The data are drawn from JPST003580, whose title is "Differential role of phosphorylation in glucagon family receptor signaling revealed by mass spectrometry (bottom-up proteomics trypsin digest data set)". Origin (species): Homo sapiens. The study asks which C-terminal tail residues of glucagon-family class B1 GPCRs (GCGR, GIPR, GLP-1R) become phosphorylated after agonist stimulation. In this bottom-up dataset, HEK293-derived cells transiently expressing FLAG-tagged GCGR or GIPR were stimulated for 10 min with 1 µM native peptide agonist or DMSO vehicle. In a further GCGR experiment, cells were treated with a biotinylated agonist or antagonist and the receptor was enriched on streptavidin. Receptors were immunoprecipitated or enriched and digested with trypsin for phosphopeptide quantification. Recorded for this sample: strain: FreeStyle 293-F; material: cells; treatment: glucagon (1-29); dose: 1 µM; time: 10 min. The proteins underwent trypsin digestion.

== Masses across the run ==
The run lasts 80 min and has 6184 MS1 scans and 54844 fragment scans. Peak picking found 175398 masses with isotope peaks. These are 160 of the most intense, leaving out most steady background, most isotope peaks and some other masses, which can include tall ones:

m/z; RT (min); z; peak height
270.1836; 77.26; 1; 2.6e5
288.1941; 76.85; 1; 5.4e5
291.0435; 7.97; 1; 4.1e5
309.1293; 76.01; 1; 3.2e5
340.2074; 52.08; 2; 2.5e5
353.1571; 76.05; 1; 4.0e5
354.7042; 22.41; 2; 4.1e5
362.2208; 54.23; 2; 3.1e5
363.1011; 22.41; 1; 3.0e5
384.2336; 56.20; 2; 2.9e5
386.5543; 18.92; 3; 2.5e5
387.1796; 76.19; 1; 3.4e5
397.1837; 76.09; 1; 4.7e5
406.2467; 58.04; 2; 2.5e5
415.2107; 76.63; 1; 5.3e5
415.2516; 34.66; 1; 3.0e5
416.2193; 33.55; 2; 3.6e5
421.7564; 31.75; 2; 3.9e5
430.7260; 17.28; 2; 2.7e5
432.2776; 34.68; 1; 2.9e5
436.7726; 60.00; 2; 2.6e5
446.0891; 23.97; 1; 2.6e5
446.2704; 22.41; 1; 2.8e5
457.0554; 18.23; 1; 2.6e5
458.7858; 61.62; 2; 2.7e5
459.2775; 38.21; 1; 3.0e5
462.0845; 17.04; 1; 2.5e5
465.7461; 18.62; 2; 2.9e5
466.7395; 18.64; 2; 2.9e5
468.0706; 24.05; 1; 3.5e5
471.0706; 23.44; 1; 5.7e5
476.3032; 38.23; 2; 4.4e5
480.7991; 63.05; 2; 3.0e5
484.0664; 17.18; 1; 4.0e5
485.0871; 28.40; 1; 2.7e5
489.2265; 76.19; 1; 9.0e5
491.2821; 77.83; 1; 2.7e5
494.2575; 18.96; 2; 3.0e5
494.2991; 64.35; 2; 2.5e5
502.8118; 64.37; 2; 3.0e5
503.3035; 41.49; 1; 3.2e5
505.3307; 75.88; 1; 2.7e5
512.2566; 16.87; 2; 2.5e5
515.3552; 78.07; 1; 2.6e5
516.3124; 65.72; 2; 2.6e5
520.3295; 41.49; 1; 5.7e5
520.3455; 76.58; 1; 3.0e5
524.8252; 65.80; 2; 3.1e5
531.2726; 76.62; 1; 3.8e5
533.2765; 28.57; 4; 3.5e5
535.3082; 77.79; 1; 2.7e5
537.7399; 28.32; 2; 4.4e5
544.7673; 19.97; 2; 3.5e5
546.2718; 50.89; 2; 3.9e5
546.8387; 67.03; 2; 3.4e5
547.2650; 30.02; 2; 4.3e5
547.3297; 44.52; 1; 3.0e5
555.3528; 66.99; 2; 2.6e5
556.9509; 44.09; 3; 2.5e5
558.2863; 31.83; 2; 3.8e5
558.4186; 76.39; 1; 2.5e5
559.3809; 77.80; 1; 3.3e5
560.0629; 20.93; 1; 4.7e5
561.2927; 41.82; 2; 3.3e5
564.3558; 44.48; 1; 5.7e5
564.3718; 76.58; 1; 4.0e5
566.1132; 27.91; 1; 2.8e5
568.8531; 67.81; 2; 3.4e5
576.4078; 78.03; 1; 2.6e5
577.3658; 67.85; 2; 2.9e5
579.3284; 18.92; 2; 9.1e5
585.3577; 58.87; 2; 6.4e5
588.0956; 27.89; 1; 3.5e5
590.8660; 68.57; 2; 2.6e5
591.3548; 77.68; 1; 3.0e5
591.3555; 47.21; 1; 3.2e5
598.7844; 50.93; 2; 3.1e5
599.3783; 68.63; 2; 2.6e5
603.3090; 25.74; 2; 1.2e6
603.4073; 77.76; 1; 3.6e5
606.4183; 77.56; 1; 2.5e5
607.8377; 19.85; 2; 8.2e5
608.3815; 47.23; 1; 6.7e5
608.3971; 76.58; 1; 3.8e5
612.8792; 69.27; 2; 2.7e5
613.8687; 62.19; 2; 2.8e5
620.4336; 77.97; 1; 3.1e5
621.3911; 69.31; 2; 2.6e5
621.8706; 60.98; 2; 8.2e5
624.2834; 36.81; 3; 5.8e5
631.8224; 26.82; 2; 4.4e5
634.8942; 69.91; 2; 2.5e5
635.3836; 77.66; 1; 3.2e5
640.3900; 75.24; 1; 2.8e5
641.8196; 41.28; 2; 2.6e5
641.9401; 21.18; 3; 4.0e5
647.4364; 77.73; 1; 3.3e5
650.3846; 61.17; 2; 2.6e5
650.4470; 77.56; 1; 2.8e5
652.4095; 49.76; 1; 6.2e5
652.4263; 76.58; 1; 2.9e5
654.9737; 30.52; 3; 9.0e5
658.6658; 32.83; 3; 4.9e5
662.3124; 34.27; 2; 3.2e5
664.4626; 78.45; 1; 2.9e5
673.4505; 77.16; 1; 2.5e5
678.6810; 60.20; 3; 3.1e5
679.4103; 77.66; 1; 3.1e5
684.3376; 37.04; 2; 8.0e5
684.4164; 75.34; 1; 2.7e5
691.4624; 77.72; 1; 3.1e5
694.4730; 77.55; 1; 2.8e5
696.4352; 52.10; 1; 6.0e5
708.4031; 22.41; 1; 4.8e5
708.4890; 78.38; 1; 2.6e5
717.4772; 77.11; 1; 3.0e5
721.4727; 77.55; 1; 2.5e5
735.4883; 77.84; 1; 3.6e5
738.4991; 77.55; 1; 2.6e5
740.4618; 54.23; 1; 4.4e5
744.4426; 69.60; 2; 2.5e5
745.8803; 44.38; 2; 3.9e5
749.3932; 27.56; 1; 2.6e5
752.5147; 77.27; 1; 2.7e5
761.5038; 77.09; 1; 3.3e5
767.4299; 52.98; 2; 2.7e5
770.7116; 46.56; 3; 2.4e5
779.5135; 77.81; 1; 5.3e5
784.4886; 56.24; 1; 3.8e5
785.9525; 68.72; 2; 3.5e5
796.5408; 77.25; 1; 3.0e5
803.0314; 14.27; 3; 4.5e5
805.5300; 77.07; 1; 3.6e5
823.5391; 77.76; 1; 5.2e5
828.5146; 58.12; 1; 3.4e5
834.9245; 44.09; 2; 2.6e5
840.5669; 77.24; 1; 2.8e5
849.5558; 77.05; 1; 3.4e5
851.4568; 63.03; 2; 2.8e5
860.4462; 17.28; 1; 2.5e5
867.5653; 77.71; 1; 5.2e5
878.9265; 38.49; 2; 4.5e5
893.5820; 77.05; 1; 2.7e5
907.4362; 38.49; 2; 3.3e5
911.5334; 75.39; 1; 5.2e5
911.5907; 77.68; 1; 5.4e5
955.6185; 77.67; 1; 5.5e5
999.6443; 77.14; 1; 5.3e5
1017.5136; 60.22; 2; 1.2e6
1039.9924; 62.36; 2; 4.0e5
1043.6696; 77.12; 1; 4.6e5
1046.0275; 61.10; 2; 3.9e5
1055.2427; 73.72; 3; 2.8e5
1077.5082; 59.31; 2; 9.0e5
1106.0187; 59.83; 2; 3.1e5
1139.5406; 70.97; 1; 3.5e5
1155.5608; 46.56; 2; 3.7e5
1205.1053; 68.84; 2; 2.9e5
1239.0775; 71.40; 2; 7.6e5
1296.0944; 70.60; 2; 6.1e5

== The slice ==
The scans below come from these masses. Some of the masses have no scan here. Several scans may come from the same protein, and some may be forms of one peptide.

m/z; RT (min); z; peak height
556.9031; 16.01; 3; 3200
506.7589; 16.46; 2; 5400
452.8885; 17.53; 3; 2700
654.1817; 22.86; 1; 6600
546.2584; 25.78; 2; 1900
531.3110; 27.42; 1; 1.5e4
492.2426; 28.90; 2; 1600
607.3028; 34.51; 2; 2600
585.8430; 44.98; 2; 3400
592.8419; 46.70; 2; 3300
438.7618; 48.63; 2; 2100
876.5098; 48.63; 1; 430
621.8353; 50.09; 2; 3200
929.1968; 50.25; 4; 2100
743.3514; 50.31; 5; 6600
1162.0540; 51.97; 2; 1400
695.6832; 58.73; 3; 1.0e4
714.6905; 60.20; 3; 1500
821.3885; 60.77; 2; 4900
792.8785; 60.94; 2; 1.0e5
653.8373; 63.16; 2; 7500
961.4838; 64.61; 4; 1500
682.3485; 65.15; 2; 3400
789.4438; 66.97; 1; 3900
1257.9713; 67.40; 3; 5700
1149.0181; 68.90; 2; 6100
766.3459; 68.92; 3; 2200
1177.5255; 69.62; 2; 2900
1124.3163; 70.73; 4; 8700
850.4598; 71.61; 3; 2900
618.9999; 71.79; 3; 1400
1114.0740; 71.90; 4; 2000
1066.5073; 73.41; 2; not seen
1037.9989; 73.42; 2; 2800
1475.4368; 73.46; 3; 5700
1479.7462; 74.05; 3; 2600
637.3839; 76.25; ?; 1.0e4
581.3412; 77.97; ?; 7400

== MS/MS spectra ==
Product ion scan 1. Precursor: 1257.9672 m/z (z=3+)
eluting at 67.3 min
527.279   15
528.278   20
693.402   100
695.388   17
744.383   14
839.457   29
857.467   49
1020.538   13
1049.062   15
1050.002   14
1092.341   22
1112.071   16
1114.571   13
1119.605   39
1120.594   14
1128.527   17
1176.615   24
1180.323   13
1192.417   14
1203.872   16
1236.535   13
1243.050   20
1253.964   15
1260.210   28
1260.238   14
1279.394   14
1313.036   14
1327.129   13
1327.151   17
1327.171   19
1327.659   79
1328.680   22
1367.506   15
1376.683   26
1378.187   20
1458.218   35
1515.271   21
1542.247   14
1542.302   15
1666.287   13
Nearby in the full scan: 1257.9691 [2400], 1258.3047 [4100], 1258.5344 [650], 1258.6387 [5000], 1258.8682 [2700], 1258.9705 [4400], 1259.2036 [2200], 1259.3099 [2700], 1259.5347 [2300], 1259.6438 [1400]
Peak identities: 527.279 = b6-H2O; 744.383 = b8; 839.457 = b9-H2O; 857.467 = b9; 1020.538 = b10; 1119.605 = b11; 1327.151 = y25^2; 1376.683 = y26^2; 1458.218 = y27^2
Sequence: GSITSVQAIYVPADDLTDPAPATTFAH[Carbamidomethyl]LDATTVLSR, probability 0.20; GSITSVQAIYVPADDLTDPAPATTFAHLD[Carbamidomethyl]ATTVLSR, probability 0.05
Same sequence; the site is what is uncertain.
From: ATP synthase F(1) complex subunit beta, mitochondrial (ATP5F1B, P06576), if the peptide is right

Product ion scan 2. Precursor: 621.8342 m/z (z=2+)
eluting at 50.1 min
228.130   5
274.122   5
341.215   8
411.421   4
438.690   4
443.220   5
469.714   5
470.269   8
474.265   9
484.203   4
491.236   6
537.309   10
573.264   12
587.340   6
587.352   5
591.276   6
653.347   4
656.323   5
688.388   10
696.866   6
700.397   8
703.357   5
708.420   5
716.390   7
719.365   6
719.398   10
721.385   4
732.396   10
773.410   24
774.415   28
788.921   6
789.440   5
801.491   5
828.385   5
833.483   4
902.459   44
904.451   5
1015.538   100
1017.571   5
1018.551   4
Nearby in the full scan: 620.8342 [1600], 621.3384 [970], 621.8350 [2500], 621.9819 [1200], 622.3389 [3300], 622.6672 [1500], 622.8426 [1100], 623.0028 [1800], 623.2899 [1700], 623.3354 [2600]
Peak identities: 228.130 = b2; 341.215 = b3; 443.220 = y8-NH3^2; 470.269 = b4; 474.265 = y4; 587.352 = y5; 656.323 = b6; 716.390 = y6; 773.410 = y7; 902.459 = y8; 1015.538 = y9
Sequence: [Carbamidomethyl]-GILEGELEGIR, probability 0.70
From: 2-amino-3-ketobutyrate coenzyme A ligase, mitochondrial (GCAT, O75600), if the peptide is right

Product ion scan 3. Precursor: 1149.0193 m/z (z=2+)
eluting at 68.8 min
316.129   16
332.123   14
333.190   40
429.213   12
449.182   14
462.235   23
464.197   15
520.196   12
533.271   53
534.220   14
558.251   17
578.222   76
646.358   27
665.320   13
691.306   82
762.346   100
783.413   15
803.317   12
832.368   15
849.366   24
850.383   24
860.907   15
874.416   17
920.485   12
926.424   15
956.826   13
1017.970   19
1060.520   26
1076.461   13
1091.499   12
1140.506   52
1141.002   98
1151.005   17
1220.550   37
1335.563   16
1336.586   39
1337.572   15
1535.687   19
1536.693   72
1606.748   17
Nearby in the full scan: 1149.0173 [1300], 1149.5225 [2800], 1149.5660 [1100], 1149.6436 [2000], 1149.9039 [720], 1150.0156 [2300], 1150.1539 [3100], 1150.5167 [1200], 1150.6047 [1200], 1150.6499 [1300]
Peak identities: 316.129 = WE internal; 333.190 = y2; 429.213 = WEL internal; 449.182 = b3; 462.235 = y3; 533.271 = y4; 578.222 = b4; 646.358 = y5; 691.306 = b5; 762.346 = b6; 783.413 = y6; 849.366 = b7; 1017.970 = y16^2; 1060.520 = y8; 1091.499 = y17^2; 1140.506 = prec-NH3^2; 1141.002 = prec-NH3^2+i; 1220.550 = y9; 1335.563 = y10; 1535.687 = y12; 1606.748 = y13
Sequence: DFWELASLDC[Carbamidomethyl]YNHLAEWK, probability 0.99
From: DNA-dependent protein kinase catalytic subunit (PRKDC, P78527)

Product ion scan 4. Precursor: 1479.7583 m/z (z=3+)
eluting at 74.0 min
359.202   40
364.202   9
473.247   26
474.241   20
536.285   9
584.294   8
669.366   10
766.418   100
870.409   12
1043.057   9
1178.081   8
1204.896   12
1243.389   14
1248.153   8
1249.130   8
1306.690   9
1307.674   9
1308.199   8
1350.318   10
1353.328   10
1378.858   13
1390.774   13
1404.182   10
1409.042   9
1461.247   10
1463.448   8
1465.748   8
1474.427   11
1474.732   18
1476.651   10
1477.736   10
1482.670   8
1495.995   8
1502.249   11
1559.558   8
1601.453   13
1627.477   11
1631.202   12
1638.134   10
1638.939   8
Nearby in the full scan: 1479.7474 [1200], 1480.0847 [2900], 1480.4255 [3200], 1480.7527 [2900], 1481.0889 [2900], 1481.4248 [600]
Peak identities: 359.202 = y3; 473.247 = y4; 669.366 = y6; 766.418 = y7; 1248.153 = b22-H2O^2; 1306.690 = b23^2
Sequence: THLYTLILNPDNSFEILVDQSVVNSGNLLNDMTPPVNPSR, probability 0.60
From: Calnexin (CANX, P27824), if the peptide is right

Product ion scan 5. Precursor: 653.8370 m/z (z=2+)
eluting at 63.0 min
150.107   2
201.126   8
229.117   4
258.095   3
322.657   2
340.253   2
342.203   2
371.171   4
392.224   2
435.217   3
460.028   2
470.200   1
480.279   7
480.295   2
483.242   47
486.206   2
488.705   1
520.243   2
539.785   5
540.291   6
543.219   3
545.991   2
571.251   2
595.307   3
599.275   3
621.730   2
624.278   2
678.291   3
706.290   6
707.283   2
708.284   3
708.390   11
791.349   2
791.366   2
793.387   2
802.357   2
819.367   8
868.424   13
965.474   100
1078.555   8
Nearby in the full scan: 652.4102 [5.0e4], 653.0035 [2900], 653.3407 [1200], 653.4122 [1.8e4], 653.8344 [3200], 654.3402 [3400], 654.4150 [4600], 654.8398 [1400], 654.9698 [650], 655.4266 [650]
Peak identities: 201.126 = a2; 229.117 = b2; 342.203 = b3; 371.171 = LPC[Carbamidomethyl] internal; 480.279 = y4; 483.242 = y8^2; 539.785 = y9^2; 540.291 = y9^2+i; 543.219 = PC[Carbamidomethyl]LDG internal; 595.307 = y5; 599.275 = b5; 708.390 = y6; 868.424 = y7; 965.474 = y8; 1078.555 = y9
Sequence: DILPC[Carbamidomethyl]LDGYLK, probability 0.99
From: DNA-dependent protein kinase catalytic subunit (PRKDC, P78527)

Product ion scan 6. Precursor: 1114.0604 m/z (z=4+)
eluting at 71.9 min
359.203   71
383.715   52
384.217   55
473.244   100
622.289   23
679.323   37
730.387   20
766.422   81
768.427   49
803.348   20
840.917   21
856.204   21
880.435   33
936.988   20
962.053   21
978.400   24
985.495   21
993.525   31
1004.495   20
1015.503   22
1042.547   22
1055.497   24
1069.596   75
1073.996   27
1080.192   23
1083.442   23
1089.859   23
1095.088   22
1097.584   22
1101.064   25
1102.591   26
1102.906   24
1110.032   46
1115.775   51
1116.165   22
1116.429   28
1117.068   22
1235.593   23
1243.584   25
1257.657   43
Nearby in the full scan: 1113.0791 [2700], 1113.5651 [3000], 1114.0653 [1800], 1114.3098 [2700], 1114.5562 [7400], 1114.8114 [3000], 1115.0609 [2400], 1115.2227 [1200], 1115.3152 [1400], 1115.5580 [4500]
Peak identities: 359.203 = y3; 383.715 = y7^2; 473.244 = y4; 622.289 = y11^2; 766.422 = y7; 1042.547 = b18^2; 1055.497 = y20-NH3^2; 1069.596 = b9; 1243.584 = y11
Sequence: THLYTLILNPDNSFEILVDQSVVNSGNLLNDM[Oxidation]TPPVNPSR, probability 0.60
From: Calnexin (CANX, P27824), if the peptide is right

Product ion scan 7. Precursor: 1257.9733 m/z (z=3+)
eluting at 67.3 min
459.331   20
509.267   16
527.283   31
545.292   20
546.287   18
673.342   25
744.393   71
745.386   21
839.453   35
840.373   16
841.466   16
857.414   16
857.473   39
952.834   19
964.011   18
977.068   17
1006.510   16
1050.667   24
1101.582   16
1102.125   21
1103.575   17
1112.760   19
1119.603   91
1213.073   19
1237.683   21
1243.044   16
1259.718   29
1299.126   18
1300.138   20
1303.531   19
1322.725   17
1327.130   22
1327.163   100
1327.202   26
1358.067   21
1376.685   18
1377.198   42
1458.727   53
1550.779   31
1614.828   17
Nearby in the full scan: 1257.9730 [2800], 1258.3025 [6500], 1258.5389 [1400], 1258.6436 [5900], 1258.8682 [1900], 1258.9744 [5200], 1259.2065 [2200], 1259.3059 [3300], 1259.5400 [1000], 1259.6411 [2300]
Peak identities: 527.283 = b6-H2O; 545.292 = b6; 673.342 = b7; 744.393 = b8; 839.453 = b9-H2O; 857.473 = b9; 1101.582 = b11-H2O; 1119.603 = b11; 1327.163 = y25^2; 1376.685 = y26^2; 1377.198 = y26^2+i
Sequence: GSITSVQAIYVPADDLTDPAPATTFAH[Carbamidomethyl]LDATTVLSR, probability 0.20; GSITSVQAIYVPADDLTDPAPATTFAHLD[Carbamidomethyl]ATTVLSR, probability 0.05
Same sequence; the site is what is uncertain.
From: ATP synthase F(1) complex subunit beta, mitochondrial (ATP5F1B, P06576), if the peptide is right

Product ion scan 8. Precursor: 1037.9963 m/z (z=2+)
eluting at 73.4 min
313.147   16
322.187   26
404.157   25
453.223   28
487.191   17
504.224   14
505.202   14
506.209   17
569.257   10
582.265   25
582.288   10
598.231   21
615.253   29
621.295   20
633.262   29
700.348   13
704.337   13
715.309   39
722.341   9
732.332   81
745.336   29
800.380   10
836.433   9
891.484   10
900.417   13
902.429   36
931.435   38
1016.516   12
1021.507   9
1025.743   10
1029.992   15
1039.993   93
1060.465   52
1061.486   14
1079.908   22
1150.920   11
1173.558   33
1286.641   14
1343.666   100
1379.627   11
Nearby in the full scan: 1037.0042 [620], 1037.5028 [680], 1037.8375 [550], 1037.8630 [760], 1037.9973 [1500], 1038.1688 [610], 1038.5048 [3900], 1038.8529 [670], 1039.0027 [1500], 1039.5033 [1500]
Peak identities: 322.187 = y2; 404.157 = b4; 453.223 = y3; 487.191 = b5-H2O; 505.202 = b5; 582.265 = y4; 615.253 = b6-H2O; 633.262 = b6; 704.337 = a7; 715.309 = b7-NH3; 732.332 = b7; 745.336 = y5; 836.433 = y14^2; 902.429 = b9; 931.435 = y7; 1060.465 = y8; 1173.558 = y9; 1286.641 = y10; 1343.666 = y11
Sequence: GSC[Carbamidomethyl]VTQVGLLESVYEMFR, probability 0.99
From: DNA-dependent protein kinase catalytic subunit (PRKDC, P78527)

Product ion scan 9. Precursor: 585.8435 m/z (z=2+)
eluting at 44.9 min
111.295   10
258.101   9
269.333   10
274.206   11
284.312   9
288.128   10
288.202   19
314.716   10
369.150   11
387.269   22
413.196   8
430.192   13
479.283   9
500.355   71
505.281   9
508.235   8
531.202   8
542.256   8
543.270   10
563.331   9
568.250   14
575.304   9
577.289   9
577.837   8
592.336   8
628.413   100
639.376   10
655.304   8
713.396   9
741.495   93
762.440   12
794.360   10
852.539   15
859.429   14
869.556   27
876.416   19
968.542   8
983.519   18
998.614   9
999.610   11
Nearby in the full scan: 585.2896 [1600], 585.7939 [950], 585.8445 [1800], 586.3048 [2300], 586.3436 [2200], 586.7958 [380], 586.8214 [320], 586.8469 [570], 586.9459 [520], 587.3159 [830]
Peak identities: 288.202 = y2; 314.716 = y5^2; 387.269 = y3; 430.192 = b4; 500.355 = y4; 543.270 = b5; 628.413 = y5; 741.495 = y6; 852.539 = y7-NH3; 869.556 = y7; 998.614 = y8; 999.610 = y8+i
Sequence: ATEQLQIVLR, probability 0.99
From: Importin-4 (IPO4, Q8TEX9)

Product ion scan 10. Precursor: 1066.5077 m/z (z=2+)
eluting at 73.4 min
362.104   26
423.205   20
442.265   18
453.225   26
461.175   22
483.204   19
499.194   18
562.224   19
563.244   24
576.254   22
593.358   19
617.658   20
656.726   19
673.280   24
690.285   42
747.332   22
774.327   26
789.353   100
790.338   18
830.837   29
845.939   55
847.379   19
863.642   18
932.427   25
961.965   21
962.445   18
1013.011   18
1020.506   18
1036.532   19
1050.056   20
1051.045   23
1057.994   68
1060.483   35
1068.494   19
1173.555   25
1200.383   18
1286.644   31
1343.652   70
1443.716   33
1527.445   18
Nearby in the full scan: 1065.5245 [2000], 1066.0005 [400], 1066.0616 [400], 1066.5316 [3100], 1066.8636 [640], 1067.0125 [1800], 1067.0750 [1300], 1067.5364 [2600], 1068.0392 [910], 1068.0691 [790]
Peak identities: 453.225 = y3; 461.175 = b4; 562.224 = b5; 690.285 = b6; 789.353 = b7; 1057.994 = prec-NH3^2; 1060.483 = y8; 1173.555 = y9; 1286.644 = y10; 1343.652 = y11
Sequence: [Carbamidomethyl]-GSC[Carbamidomethyl]VTQVGLLESVYEMFR, probability 0.40
From: DNA-dependent protein kinase catalytic subunit (PRKDC, P78527), if the peptide is right

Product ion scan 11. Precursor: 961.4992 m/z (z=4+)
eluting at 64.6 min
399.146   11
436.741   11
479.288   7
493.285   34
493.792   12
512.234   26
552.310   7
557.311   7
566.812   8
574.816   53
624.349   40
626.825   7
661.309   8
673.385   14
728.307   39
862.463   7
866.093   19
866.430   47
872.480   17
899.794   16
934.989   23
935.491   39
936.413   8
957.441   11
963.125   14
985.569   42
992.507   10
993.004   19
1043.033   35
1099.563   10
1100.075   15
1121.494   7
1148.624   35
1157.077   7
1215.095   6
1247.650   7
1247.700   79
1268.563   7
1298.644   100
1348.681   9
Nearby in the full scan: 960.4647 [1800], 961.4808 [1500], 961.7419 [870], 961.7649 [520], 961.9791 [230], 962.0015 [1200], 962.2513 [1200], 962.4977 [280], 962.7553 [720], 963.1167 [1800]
Peak identities: 399.146 = PADD internal; 436.741 = b9^2; 493.285 = b10^2; 512.234 = PADDL internal; 574.816 = b11^2; 624.349 = b12^2; 673.385 = b7; 862.463 = y8; 866.093 = y25^3; 866.430 = y25^3+i; 872.480 = b9; 934.989 = y18^2; 935.491 = y18^2+i; 985.569 = b10; 992.507 = y19^2; 993.004 = y19^2+i; 1043.033 = y20^2; 1099.563 = y21^2; 1148.624 = b11; 1157.077 = y22^2; 1247.700 = b12; 1298.644 = y25^2
Sequence: KGSITSVQAIYVPADDLTDPAPATTFAHLDATTVLSR, probability 0.90
From: ATP synthase F(1) complex subunit beta, mitochondrial (ATP5F1B, P06576)

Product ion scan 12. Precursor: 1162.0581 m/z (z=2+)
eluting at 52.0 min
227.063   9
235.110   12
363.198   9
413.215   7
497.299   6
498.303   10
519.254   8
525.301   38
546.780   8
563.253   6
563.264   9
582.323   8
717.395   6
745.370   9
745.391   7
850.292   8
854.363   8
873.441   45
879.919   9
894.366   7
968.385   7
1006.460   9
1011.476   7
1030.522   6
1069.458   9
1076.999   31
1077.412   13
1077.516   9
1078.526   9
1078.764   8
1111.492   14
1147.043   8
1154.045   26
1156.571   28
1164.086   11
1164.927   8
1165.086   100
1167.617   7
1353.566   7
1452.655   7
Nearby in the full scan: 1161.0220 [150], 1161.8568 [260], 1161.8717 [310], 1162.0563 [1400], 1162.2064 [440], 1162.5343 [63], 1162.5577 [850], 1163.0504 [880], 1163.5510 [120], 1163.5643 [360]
Peak identities: 525.301 = b5; 563.264 = y4; 582.323 = b6; 717.395 = a7; 745.391 = b7; 873.441 = b8; 1076.999 = y20^2; 1167.617 = b11-NH3
Sequence: [Carbamidomethyl]-IPSAVGYQPTLATDMGTMQER, probability 0.40
From: ATP synthase F(1) complex subunit beta, mitochondrial (ATP5F1B, P06576), if the peptide is right

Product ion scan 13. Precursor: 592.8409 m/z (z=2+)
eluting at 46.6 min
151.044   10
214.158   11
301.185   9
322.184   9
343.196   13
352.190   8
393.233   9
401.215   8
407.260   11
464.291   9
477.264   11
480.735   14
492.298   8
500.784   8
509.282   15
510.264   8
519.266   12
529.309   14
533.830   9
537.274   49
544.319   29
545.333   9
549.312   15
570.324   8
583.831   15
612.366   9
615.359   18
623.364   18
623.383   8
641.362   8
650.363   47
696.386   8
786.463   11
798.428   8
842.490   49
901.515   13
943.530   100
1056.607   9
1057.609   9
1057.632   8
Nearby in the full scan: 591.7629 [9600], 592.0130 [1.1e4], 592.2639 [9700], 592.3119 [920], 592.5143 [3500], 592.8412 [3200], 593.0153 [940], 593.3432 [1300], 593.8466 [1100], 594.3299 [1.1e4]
Peak identities: 214.158 = a2; 322.184 = IAH internal; 343.196 = b3; 393.233 = y7^2; 407.260 = y3; 544.319 = y4; 570.324 = b6; 583.831 = prec-H2O^2; 615.359 = y5; 641.362 = b7; 842.490 = y8; 943.530 = y9; 1056.607 = y10; 1057.609 = y10+i
Sequence: [Carbamidomethyl]-ALTGGIAHLFK, probability 0.90
From: Dihydrolipoyl dehydrogenase, mitochondrial (DLD, P09622)

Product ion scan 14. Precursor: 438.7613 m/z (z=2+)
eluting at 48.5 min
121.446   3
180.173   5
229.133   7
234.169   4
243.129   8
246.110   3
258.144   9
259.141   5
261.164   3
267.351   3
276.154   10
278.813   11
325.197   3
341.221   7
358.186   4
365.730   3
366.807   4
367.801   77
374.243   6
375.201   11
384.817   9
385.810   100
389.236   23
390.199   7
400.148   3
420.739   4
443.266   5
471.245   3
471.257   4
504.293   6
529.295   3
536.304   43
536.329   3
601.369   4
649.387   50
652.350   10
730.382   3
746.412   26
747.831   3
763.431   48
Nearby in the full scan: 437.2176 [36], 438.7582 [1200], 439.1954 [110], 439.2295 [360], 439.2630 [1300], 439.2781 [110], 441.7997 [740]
Peak identities: 258.144 = y2-H2O; 276.154 = y2; 325.197 = y5^2; 341.221 = b3; 374.243 = LFL internal; 375.201 = NLF internal; 389.236 = y3; 390.199 = FLE internal; 471.257 = b4-NH3; 536.304 = y4; 601.369 = b5; 649.387 = y5; 746.412 = y6-NH3; 763.431 = y6
Sequence: LNLFLEK, probability 0.99
From: Paraneoplastic antigen Ma2 (PNMA2, Q9UL42)

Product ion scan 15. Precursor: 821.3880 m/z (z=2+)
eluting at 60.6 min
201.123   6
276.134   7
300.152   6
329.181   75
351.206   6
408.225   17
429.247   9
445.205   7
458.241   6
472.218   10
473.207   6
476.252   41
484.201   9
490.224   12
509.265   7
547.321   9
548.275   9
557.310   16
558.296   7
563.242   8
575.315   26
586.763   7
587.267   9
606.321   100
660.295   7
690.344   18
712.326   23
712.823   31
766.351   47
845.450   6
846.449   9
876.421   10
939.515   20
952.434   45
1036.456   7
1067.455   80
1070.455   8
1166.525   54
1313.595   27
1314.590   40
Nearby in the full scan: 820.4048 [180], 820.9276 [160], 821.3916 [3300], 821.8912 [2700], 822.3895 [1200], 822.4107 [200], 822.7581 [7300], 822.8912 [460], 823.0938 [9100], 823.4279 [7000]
Peak identities: none
Sequence: no reliable match

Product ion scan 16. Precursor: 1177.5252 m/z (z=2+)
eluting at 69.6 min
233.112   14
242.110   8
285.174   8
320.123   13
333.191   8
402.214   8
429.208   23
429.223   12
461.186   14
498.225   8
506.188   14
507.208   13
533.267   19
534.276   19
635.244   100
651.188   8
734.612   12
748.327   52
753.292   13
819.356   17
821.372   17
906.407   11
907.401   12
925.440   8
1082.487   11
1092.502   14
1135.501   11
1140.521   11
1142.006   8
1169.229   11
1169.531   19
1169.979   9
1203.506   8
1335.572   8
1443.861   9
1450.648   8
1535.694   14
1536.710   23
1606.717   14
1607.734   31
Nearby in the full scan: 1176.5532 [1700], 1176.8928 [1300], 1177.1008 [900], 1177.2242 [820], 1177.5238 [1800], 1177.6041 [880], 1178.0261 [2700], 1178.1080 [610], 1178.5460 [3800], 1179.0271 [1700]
Peak identities: 320.123 = b2; 333.191 = y2; 429.208 = WEL internal; 533.267 = y4; 635.244 = b4; 748.327 = b5; 819.356 = b6; 906.407 = b7; 1082.487 = y17-H2O^2; 1203.506 = y9-NH3; 1335.572 = y10; 1535.694 = y12; 1536.710 = y12+i; 1606.717 = y13
Sequence: [Carbamidomethyl]-DFWELASLDC[Carbamidomethyl]YNHLAEWK, probability 0.40
From: DNA-dependent protein kinase catalytic subunit (PRKDC, P78527), if the peptide is right

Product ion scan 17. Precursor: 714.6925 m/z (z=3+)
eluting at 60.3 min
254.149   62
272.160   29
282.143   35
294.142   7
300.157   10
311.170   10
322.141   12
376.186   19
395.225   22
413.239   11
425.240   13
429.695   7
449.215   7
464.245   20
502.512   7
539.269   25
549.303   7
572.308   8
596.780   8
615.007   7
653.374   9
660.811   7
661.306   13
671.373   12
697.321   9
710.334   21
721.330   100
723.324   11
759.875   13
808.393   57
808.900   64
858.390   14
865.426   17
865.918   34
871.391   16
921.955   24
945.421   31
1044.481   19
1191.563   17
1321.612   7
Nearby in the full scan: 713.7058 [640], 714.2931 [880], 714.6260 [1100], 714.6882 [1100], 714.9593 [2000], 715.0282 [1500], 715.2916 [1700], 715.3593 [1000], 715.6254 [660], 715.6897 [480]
Peak identities: 272.160 = a2; 282.143 = b2-H2O; 300.157 = b2; 311.170 = NPV internal; 376.186 = VEF internal; 395.225 = b3-H2O; 413.239 = b3; 425.240 = PVVE internal; 429.695 = y7^2; 572.308 = PVVEF internal; 660.811 = y11^2; 671.373 = PVVEFV internal; 710.334 = y12^2; 721.330 = y6; 759.875 = y13^2; 808.393 = y14^2; 808.900 = y14^2+i; 858.390 = y7; 865.426 = y15^2; 921.955 = y16^2; 945.421 = y8; 1044.481 = y9; 1191.563 = y10
Sequence: [Carbamidomethyl]-ELLNPVVEFVSHPSTTC[Carbamidomethyl]R, probability 0.45; E[Carbamidomethyl]LLNPVVEFVSHPSTTC[Carbamidomethyl]R, probability 0.20
Same sequence; the site is what is uncertain.
From: DNA-dependent protein kinase catalytic subunit (PRKDC, P78527), if the peptide is right

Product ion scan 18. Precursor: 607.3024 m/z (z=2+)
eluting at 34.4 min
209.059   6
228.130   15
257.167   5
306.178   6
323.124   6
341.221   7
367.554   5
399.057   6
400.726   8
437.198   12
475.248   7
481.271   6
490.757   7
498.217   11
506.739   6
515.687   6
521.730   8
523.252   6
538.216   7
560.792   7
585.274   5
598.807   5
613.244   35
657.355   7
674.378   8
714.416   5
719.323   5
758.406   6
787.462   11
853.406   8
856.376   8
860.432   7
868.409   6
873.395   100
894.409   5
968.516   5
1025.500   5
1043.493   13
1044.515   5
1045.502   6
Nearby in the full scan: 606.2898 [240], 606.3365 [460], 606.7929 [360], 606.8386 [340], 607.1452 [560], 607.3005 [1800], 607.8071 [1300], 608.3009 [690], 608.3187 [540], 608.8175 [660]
Peak identities: none
Sequence: no confident match

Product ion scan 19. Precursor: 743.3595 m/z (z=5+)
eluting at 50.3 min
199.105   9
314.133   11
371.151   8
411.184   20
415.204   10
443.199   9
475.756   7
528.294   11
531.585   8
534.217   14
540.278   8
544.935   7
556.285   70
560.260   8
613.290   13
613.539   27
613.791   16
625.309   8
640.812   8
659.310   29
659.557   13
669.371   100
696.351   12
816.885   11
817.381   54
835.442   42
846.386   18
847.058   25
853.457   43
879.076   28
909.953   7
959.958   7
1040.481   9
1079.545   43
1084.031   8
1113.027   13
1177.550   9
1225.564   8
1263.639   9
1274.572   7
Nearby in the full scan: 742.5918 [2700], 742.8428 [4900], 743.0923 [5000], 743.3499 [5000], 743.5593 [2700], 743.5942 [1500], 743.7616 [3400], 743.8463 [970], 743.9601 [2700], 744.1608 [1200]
Peak identities: 314.133 = SPE internal; 371.151 = SPEG internal; 411.184 = PSPE internal; 415.204 = a4; 443.199 = b4; 475.756 = b9^2; 534.217 = PEGSY internal; 540.278 = b10^2; 544.935 = y15^3; 556.285 = b5; 625.309 = y5; 640.812 = y12^2; 669.371 = b6; 696.351 = y6; 816.885 = y15^2; 817.381 = b16^2; 835.442 = b8-H2O; 846.386 = y24^3; 853.457 = b8; 1040.481 = y19^2; 1079.545 = b10; 1084.031 = y20^2; 1225.564 = y23^2; 1263.639 = b12
Sequence: SFAHLLPSPEPSPEGSYVGQHSQGLGGHYADSYLK, probability 0.90
From: Isoform 2 of Ribonucleoprotein PTB-binding 1 (RAVER1, Q8IY67-2)

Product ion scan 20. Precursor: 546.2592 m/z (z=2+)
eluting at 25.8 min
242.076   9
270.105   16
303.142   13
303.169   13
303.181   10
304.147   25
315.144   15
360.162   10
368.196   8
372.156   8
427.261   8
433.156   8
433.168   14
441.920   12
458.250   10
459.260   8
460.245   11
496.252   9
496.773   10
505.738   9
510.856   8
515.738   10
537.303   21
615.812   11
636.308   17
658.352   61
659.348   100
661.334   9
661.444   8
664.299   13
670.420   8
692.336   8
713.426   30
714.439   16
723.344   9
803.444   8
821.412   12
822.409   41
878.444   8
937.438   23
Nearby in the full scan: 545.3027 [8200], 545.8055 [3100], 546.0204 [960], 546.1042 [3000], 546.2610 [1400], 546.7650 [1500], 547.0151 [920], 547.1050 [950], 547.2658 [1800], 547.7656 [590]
Peak identities: 270.105 = b2; 303.181 = y2; 433.168 = b3; 659.348 = y6; 822.409 = y7; 937.438 = y8
Sequence: [Carbamidomethyl]-PDYLGADQR, probability 0.85
From: 26S proteasome regulatory subunit 7 (PSMC2, P35998)

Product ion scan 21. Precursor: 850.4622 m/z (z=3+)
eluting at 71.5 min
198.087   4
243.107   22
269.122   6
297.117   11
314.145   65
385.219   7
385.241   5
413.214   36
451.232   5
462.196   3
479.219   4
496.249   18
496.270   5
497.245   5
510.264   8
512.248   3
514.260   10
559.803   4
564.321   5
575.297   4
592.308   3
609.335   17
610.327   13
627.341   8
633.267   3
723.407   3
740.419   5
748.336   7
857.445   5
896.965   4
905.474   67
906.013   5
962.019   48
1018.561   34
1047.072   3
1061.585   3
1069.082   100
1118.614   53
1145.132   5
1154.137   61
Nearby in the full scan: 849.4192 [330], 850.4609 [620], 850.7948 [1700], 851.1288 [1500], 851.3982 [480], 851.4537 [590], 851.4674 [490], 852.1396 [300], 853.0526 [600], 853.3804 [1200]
Peak identities: 243.107 = b2; 297.117 = b3-NH3; 314.145 = b3; 385.219 = a4; 385.241 = AVTL internal; 413.214 = b4; 496.249 = b5-H2O; 514.260 = b5; 609.335 = b6-H2O; 610.327 = b6-NH3; 627.341 = b6; 723.407 = b7-NH3; 740.419 = b7; 896.965 = y16-NH3^2; 905.474 = y16^2; 962.019 = y17^2; 1018.561 = y18^2; 1069.082 = y19^2; 1118.614 = y20^2; 1145.132 = y21-H2O^2; 1154.137 = y21^2
Sequence: [Carbamidomethyl]-GQAVTLLPFFTSLTGGSLEELRR, probability 0.35
From: DNA-dependent protein kinase catalytic subunit (PRKDC, P78527), if the peptide is right

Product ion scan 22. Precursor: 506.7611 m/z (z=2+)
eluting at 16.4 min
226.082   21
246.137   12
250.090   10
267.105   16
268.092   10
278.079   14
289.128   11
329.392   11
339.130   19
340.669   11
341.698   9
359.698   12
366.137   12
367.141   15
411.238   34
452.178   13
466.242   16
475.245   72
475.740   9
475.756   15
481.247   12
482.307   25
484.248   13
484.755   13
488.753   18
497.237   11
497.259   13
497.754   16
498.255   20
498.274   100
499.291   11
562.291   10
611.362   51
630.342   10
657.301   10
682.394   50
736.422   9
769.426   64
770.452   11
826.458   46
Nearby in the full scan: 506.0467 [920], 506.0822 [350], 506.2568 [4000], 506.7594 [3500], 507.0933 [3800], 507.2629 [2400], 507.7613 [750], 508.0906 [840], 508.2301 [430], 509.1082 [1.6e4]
Peak identities: 226.082 = b2-H2O; 341.698 = y6^2; 411.238 = y3; 481.247 = y4-NH3; 497.237 = b5-H2O; 497.754 = prec-H2O^2; 498.255 = prec-NH3^2; 498.274 = y4; 611.362 = y5; 682.394 = y6; 769.426 = y7; 826.458 = y8
Sequence: [Carbamidomethyl]-EGSALSHVR, probability 0.50; E[Carbamidomethyl]GSALSHVR, probability 0.35
Same sequence; the site is what is uncertain.
From: Protein LSM12 (LSM12, Q3MHD2)

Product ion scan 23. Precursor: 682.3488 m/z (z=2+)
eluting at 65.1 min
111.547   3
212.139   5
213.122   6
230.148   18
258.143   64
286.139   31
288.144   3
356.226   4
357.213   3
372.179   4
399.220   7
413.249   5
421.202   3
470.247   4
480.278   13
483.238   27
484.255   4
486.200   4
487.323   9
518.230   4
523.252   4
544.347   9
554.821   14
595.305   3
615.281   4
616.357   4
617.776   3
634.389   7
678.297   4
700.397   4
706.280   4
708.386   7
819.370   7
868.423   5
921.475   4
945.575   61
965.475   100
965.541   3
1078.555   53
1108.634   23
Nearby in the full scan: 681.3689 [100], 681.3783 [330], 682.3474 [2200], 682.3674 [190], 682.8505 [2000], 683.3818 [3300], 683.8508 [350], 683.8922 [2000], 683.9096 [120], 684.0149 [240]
Compared with scan 5, the neutral mass is about 57.02 Da heavier. Recurring here: that scan's y4, y5, y6, y7, y8, y8^2 and y9. Moved by the same mass: scan 5's b2 to 286.139, b3 to 399.220.
Peak identities: 258.143 = a2; 286.139 = b2; 399.220 = b3; 480.278 = y4; 483.238 = y8^2; 484.255 = ILPC[Carbamidomethyl] internal; 486.200 = PC[Carbamidomethyl]LD internal; 595.305 = y5; 706.280 = PC[Carbamidomethyl]LDGY internal; 708.386 = y6; 868.423 = y7; 965.475 = y8; 1078.555 = y9
Sequence: [Carbamidomethyl]-DILPC[Carbamidomethyl]LDGYLK, probability 0.65
From: DNA-dependent protein kinase catalytic subunit (PRKDC, P78527), if the peptide is right

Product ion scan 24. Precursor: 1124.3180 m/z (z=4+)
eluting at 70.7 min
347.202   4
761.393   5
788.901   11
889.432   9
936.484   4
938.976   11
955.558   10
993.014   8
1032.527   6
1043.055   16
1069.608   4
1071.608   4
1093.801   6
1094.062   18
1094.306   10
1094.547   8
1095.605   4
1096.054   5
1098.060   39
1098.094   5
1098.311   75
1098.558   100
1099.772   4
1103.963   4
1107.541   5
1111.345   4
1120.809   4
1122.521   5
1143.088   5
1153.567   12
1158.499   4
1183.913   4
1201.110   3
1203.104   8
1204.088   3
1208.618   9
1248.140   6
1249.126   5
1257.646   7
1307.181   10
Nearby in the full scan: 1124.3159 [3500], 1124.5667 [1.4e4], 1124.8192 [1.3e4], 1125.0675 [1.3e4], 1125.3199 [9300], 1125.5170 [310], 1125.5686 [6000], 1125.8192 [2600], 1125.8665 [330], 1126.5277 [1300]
Peak identities: none
Sequence: no peptide assigned

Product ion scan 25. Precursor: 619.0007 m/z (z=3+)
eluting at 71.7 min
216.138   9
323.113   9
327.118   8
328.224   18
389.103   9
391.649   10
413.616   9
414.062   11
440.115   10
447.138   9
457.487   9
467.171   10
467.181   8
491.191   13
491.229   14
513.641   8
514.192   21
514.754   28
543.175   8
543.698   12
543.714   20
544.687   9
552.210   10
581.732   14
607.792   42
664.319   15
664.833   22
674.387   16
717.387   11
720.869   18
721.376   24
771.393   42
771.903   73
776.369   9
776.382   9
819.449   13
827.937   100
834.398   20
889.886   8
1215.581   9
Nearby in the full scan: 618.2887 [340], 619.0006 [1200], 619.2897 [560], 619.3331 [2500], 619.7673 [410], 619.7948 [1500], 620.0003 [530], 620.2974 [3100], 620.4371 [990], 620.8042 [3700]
Peak identities: 328.224 = LLT internal; 514.754 = y8^2; 607.792 = y9^2; 664.319 = y10^2; 674.387 = y6; 720.869 = y11^2; 721.376 = y11^2+i; 771.393 = y12^2; 827.937 = y13^2; 834.398 = y7
Sequence: SLLTLLWH[Carbamidomethyl]C[Carbamidomethyl]SLDALR, probability 0.90
From: DNA-dependent protein kinase catalytic subunit (PRKDC, P78527)

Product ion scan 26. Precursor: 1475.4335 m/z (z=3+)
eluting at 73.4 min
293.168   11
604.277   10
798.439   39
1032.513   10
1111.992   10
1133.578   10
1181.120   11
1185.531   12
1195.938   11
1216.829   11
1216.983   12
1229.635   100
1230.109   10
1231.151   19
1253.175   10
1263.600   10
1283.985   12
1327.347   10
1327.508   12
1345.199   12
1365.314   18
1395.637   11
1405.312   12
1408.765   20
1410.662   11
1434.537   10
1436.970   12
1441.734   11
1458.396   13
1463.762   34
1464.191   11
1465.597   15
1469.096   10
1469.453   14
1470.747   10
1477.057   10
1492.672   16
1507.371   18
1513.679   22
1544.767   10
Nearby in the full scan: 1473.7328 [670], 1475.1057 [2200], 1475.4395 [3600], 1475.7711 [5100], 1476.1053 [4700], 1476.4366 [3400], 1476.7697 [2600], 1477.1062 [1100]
Peak identities: 798.439 = b7; 1032.513 = y17^2; 1181.120 = y20^2; 1229.635 = y21^2; 1408.765 = b13; 1469.096 = prec-H2O^3; 1469.453 = prec-NH3^3
Sequence: ELSVQLQPTDALLC[Carbamidomethyl]VANLPPSLTQQQFEELVRPFGSLER at M+1, probability 0.55
From: Isoform 2 of Ribonucleoprotein PTB-binding 1 (RAVER1, Q8IY67-2) (or a close relative), if the peptide is right

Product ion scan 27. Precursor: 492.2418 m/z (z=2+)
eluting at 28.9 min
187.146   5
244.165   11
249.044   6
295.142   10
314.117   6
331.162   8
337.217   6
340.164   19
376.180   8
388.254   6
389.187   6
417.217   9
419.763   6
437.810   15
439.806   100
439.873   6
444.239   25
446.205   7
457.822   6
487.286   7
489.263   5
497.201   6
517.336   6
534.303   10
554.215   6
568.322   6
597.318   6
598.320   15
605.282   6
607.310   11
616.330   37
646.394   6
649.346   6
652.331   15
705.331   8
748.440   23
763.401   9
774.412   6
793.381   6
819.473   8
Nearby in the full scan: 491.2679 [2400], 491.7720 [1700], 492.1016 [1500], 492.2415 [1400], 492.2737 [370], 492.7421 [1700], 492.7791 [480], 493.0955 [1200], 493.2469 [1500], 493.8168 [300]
Peak identities: 244.165 = y2; 340.164 = a2; 487.286 = y5; 497.201 = b3; 598.320 = y6-H2O; 616.330 = y6; 763.401 = y7
Sequence: [Carbamidomethyl]-YFEGVSPK, probability 0.85
From: DNA-dependent protein kinase catalytic subunit (PRKDC, P78527)

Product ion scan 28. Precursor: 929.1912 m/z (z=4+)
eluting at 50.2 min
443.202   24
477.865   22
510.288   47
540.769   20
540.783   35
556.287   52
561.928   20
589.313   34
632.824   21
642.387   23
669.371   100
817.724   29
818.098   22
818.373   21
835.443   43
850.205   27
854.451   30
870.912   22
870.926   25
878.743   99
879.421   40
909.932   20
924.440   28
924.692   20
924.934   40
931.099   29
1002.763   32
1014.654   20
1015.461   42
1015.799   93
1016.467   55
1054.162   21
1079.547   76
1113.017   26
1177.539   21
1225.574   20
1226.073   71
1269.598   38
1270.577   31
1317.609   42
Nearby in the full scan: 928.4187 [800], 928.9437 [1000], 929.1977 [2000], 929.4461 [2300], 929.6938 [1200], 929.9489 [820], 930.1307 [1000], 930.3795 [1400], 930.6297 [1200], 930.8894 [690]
Peak identities: 443.202 = b4; 510.288 = y4; 556.287 = b5; 669.371 = b6; 817.724 = y23^3; 835.443 = b8-H2O; 909.932 = y17^2; 924.692 = prec-H2O^4; 924.934 = prec-NH3^4; 1015.799 = y29^3; 1079.547 = b10; 1113.017 = y21^2; 1177.539 = y22^2; 1226.073 = y23^2; 1269.598 = y24^2
Sequence: SFAHLLPSPEPSPEGSYVGQHSQ[Deamidated]GLGGHYADSYLK, probability 0.40; SFAHLLPSPEPSPEGSYVGQ[Deamidated]HSQGLGGHYADSYLK, probability 0.40
Same sequence; the site is what is uncertain.
From: Isoform 2 of Ribonucleoprotein PTB-binding 1 (RAVER1, Q8IY67-2), if the peptide is right

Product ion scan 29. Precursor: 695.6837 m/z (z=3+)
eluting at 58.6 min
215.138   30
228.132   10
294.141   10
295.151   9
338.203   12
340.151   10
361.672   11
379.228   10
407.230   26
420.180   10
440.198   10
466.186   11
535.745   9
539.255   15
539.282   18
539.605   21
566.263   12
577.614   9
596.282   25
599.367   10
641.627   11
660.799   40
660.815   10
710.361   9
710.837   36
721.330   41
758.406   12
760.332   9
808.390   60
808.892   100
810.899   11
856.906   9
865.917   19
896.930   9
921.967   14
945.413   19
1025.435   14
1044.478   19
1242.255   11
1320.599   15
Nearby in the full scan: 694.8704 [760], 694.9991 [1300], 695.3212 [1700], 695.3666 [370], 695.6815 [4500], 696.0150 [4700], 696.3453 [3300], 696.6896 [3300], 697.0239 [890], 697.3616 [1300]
Peak identities: 215.138 = a2; 338.203 = b3-H2O; 596.282 = y10^2; 660.799 = y11^2; 721.330 = y6; 808.390 = y14^2; 808.892 = y14^2+i; 856.906 = y15-NH3^2; 921.967 = y16^2; 945.413 = y8; 1044.478 = y9; 1320.599 = y11
Sequence: ELLNPVVEFVSHPSTTC[Carbamidomethyl]R, probability 0.90
From: DNA-dependent protein kinase catalytic subunit (PRKDC, P78527)

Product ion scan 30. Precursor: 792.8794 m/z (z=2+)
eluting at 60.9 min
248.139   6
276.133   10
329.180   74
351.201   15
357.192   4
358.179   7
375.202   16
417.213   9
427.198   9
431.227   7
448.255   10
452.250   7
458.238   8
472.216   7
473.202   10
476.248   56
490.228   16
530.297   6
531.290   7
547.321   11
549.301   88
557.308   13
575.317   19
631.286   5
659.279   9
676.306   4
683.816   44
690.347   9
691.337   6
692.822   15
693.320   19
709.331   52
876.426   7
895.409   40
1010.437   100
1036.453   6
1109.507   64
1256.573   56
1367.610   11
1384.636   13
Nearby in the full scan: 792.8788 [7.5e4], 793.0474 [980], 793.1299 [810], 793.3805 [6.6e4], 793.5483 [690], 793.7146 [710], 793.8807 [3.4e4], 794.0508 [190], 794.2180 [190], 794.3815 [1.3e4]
Peak identities: 248.139 = QF-CO internal; 276.133 = QF internal; 329.180 = b3; 351.201 = y3; 375.202 = QFV internal; 448.255 = a4; 452.250 = y4; 458.238 = b4-H2O; 476.248 = b4; 490.228 = QFVD internal; 531.290 = y5-H2O; 547.321 = a5; 549.301 = y5; 557.308 = b5-H2O; 575.317 = b5; 683.816 = y11-H2O^2; 690.347 = b6; 692.822 = y11^2; 693.320 = y11^2+i; 709.331 = y6; 876.426 = b7; 895.409 = y7; 1010.437 = y8; 1036.453 = b8; 1109.507 = y9; 1256.573 = y10; 1367.610 = y11-NH3; 1384.636 = y11
Sequence: SIQFVDWC[Carbamidomethyl]PTGFK, probability 0.99
From: Tubulin alpha-1B chain (TUBA1B, P68363) (or a close relative)

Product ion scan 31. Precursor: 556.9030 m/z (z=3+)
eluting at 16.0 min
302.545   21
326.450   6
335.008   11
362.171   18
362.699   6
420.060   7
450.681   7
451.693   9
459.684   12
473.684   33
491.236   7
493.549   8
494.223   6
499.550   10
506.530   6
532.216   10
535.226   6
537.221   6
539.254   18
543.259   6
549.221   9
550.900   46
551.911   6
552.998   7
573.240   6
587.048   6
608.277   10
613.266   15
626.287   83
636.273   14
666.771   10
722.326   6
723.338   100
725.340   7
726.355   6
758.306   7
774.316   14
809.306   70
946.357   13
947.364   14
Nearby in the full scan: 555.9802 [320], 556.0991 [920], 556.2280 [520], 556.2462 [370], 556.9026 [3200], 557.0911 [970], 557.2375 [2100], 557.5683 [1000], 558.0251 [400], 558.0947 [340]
Peak identities: 362.171 = y7^2; 473.684 = b7^2; 499.550 = y13^3; 539.254 = y5; 550.900 = prec-H2O^3; 608.277 = y6-H2O; 613.266 = y11^2; 626.287 = y6; 723.338 = y7; 809.306 = b6; 946.357 = b7; 947.364 = b7+i
Sequence: [Carbamidomethyl]-DRDYSDHPSGGSYR, probability 0.30
From: RNA-binding motif protein, X chromosome (RBMX, P38159) (or a close relative), if the peptide is right

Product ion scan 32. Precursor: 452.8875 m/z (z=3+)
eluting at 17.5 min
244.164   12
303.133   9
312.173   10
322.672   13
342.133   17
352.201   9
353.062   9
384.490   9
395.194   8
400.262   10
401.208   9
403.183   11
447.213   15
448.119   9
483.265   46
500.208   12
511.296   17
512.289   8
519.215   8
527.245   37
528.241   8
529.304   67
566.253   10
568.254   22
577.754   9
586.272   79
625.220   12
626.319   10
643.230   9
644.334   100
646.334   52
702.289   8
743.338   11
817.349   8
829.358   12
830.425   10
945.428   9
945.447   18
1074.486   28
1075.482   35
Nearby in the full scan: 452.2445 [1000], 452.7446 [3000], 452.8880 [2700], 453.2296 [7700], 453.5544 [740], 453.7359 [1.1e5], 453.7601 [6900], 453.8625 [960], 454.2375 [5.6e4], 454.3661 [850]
Peak identities: 244.164 = y2; 322.672 = y5^2; 395.194 = b3-NH3; 400.262 = y3; 447.213 = prec-NH3^3; 511.296 = y4-H2O; 512.289 = y4-NH3; 527.245 = b4; 529.304 = y4; 577.754 = y9-NH3^2; 586.272 = y9^2; 626.319 = y5-H2O; 643.230 = PEDWD internal; 644.334 = y5; 830.425 = y6; 945.447 = y7; 1074.486 = y8; 1075.482 = y8+i
Sequence: [Carbamidomethyl]-KPEDWDERPK, probability 0.75
From: Calnexin (CANX, P27824), if the peptide is right

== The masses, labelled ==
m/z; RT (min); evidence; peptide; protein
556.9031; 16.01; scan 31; [Carbamidomethyl]-DRDYSDHPSGGSYR (only a guess); RBMX (or a close relative), if the peptide is right
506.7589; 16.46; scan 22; [Carbamidomethyl]-EGSALSHVR (site uncertain); LSM12
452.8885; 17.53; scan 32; [Carbamidomethyl]-KPEDWDERPK (uncertain); CANX, if the peptide is right
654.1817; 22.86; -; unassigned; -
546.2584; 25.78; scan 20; [Carbamidomethyl]-PDYLGADQR; PSMC2
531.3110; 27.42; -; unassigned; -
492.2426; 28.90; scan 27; [Carbamidomethyl]-YFEGVSPK; PRKDC
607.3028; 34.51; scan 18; unassigned; -
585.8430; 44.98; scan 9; ATEQLQIVLR; IPO4
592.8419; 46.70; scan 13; [Carbamidomethyl]-ALTGGIAHLFK; DLD
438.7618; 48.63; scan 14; LNLFLEK; PNMA2
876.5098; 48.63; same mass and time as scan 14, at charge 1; LNLFLEK; PNMA2
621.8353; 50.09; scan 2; [Carbamidomethyl]-GILEGELEGIR (uncertain); GCAT, if the peptide is right
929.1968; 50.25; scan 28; SFAHLLPSPEPSPEGSYVGQHSQ[Deamidated]GLGGHYADSYLK (only a guess); RAVER1, if the peptide is right
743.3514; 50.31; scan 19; SFAHLLPSPEPSPEGSYVGQHSQGLGGHYADSYLK; RAVER1
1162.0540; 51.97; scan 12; [Carbamidomethyl]-IPSAVGYQPTLATDMGTMQER (only a guess); ATP5F1B, if the peptide is right
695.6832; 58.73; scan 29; ELLNPVVEFVSHPSTTC[Carbamidomethyl]R; PRKDC
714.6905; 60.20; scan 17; [Carbamidomethyl]-ELLNPVVEFVSHPSTTC[Carbamidomethyl]R (only a guess); PRKDC, if the peptide is right
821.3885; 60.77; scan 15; unassigned; -
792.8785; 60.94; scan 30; SIQFVDWC[Carbamidomethyl]PTGFK; TUBA1B (or a close relative)
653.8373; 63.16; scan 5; DILPC[Carbamidomethyl]LDGYLK; PRKDC
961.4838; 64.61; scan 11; KGSITSVQAIYVPADDLTDPAPATTFAHLDATTVLSR; ATP5F1B
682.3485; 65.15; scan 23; [Carbamidomethyl]-DILPC[Carbamidomethyl]LDGYLK (uncertain); PRKDC, if the peptide is right
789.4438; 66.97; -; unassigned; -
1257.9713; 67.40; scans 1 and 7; GSITSVQAIYVPADDLTDPAPATTFAH[Carbamidomethyl]LDATTVLSR (only a guess); ATP5F1B, if the peptide is right
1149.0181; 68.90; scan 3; DFWELASLDC[Carbamidomethyl]YNHLAEWK; PRKDC
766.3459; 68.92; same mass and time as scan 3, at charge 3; DFWELASLDC[Carbamidomethyl]YNHLAEWK; PRKDC
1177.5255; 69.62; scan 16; [Carbamidomethyl]-DFWELASLDC[Carbamidomethyl]YNHLAEWK (only a guess); PRKDC, if the peptide is right
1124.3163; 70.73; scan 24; unassigned; -
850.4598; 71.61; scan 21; [Carbamidomethyl]-GQAVTLLPFFTSLTGGSLEELRR (only a guess); PRKDC, if the peptide is right
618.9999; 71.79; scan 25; SLLTLLWH[Carbamidomethyl]C[Carbamidomethyl]SLDALR; PRKDC
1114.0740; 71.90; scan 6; THLYTLILNPDNSFEILVDQSVVNSGNLLNDM[Oxidation]TPPVNPSR (uncertain); CANX, if the peptide is right
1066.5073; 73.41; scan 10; [Carbamidomethyl]-GSC[Carbamidomethyl]VTQVGLLESVYEMFR (only a guess); PRKDC, if the peptide is right
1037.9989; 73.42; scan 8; GSC[Carbamidomethyl]VTQVGLLESVYEMFR; PRKDC
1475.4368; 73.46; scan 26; ELSVQLQPTDALLC[Carbamidomethyl]VANLPPSLTQQQFEELVRPFGSLER at M+1 (uncertain); RAVER1 (or a close relative), if the peptide is right
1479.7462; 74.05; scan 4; THLYTLILNPDNSFEILVDQSVVNSGNLLNDMTPPVNPSR (uncertain); CANX, if the peptide is right
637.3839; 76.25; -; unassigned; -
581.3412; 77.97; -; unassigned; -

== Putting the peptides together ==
- Scans 3, 5, 8, 25, 27 and 29: 6 peptides of DNA-dependent protein kinase catalytic subunit (PRKDC, P78527). These scans cover residues 682-689, 791-801, 1789-1806, 1823-1837, 2453-2470 and 2992-3009 of its 4128 residues. Scans 10, 16, 17, 21 and 23 may belong here too.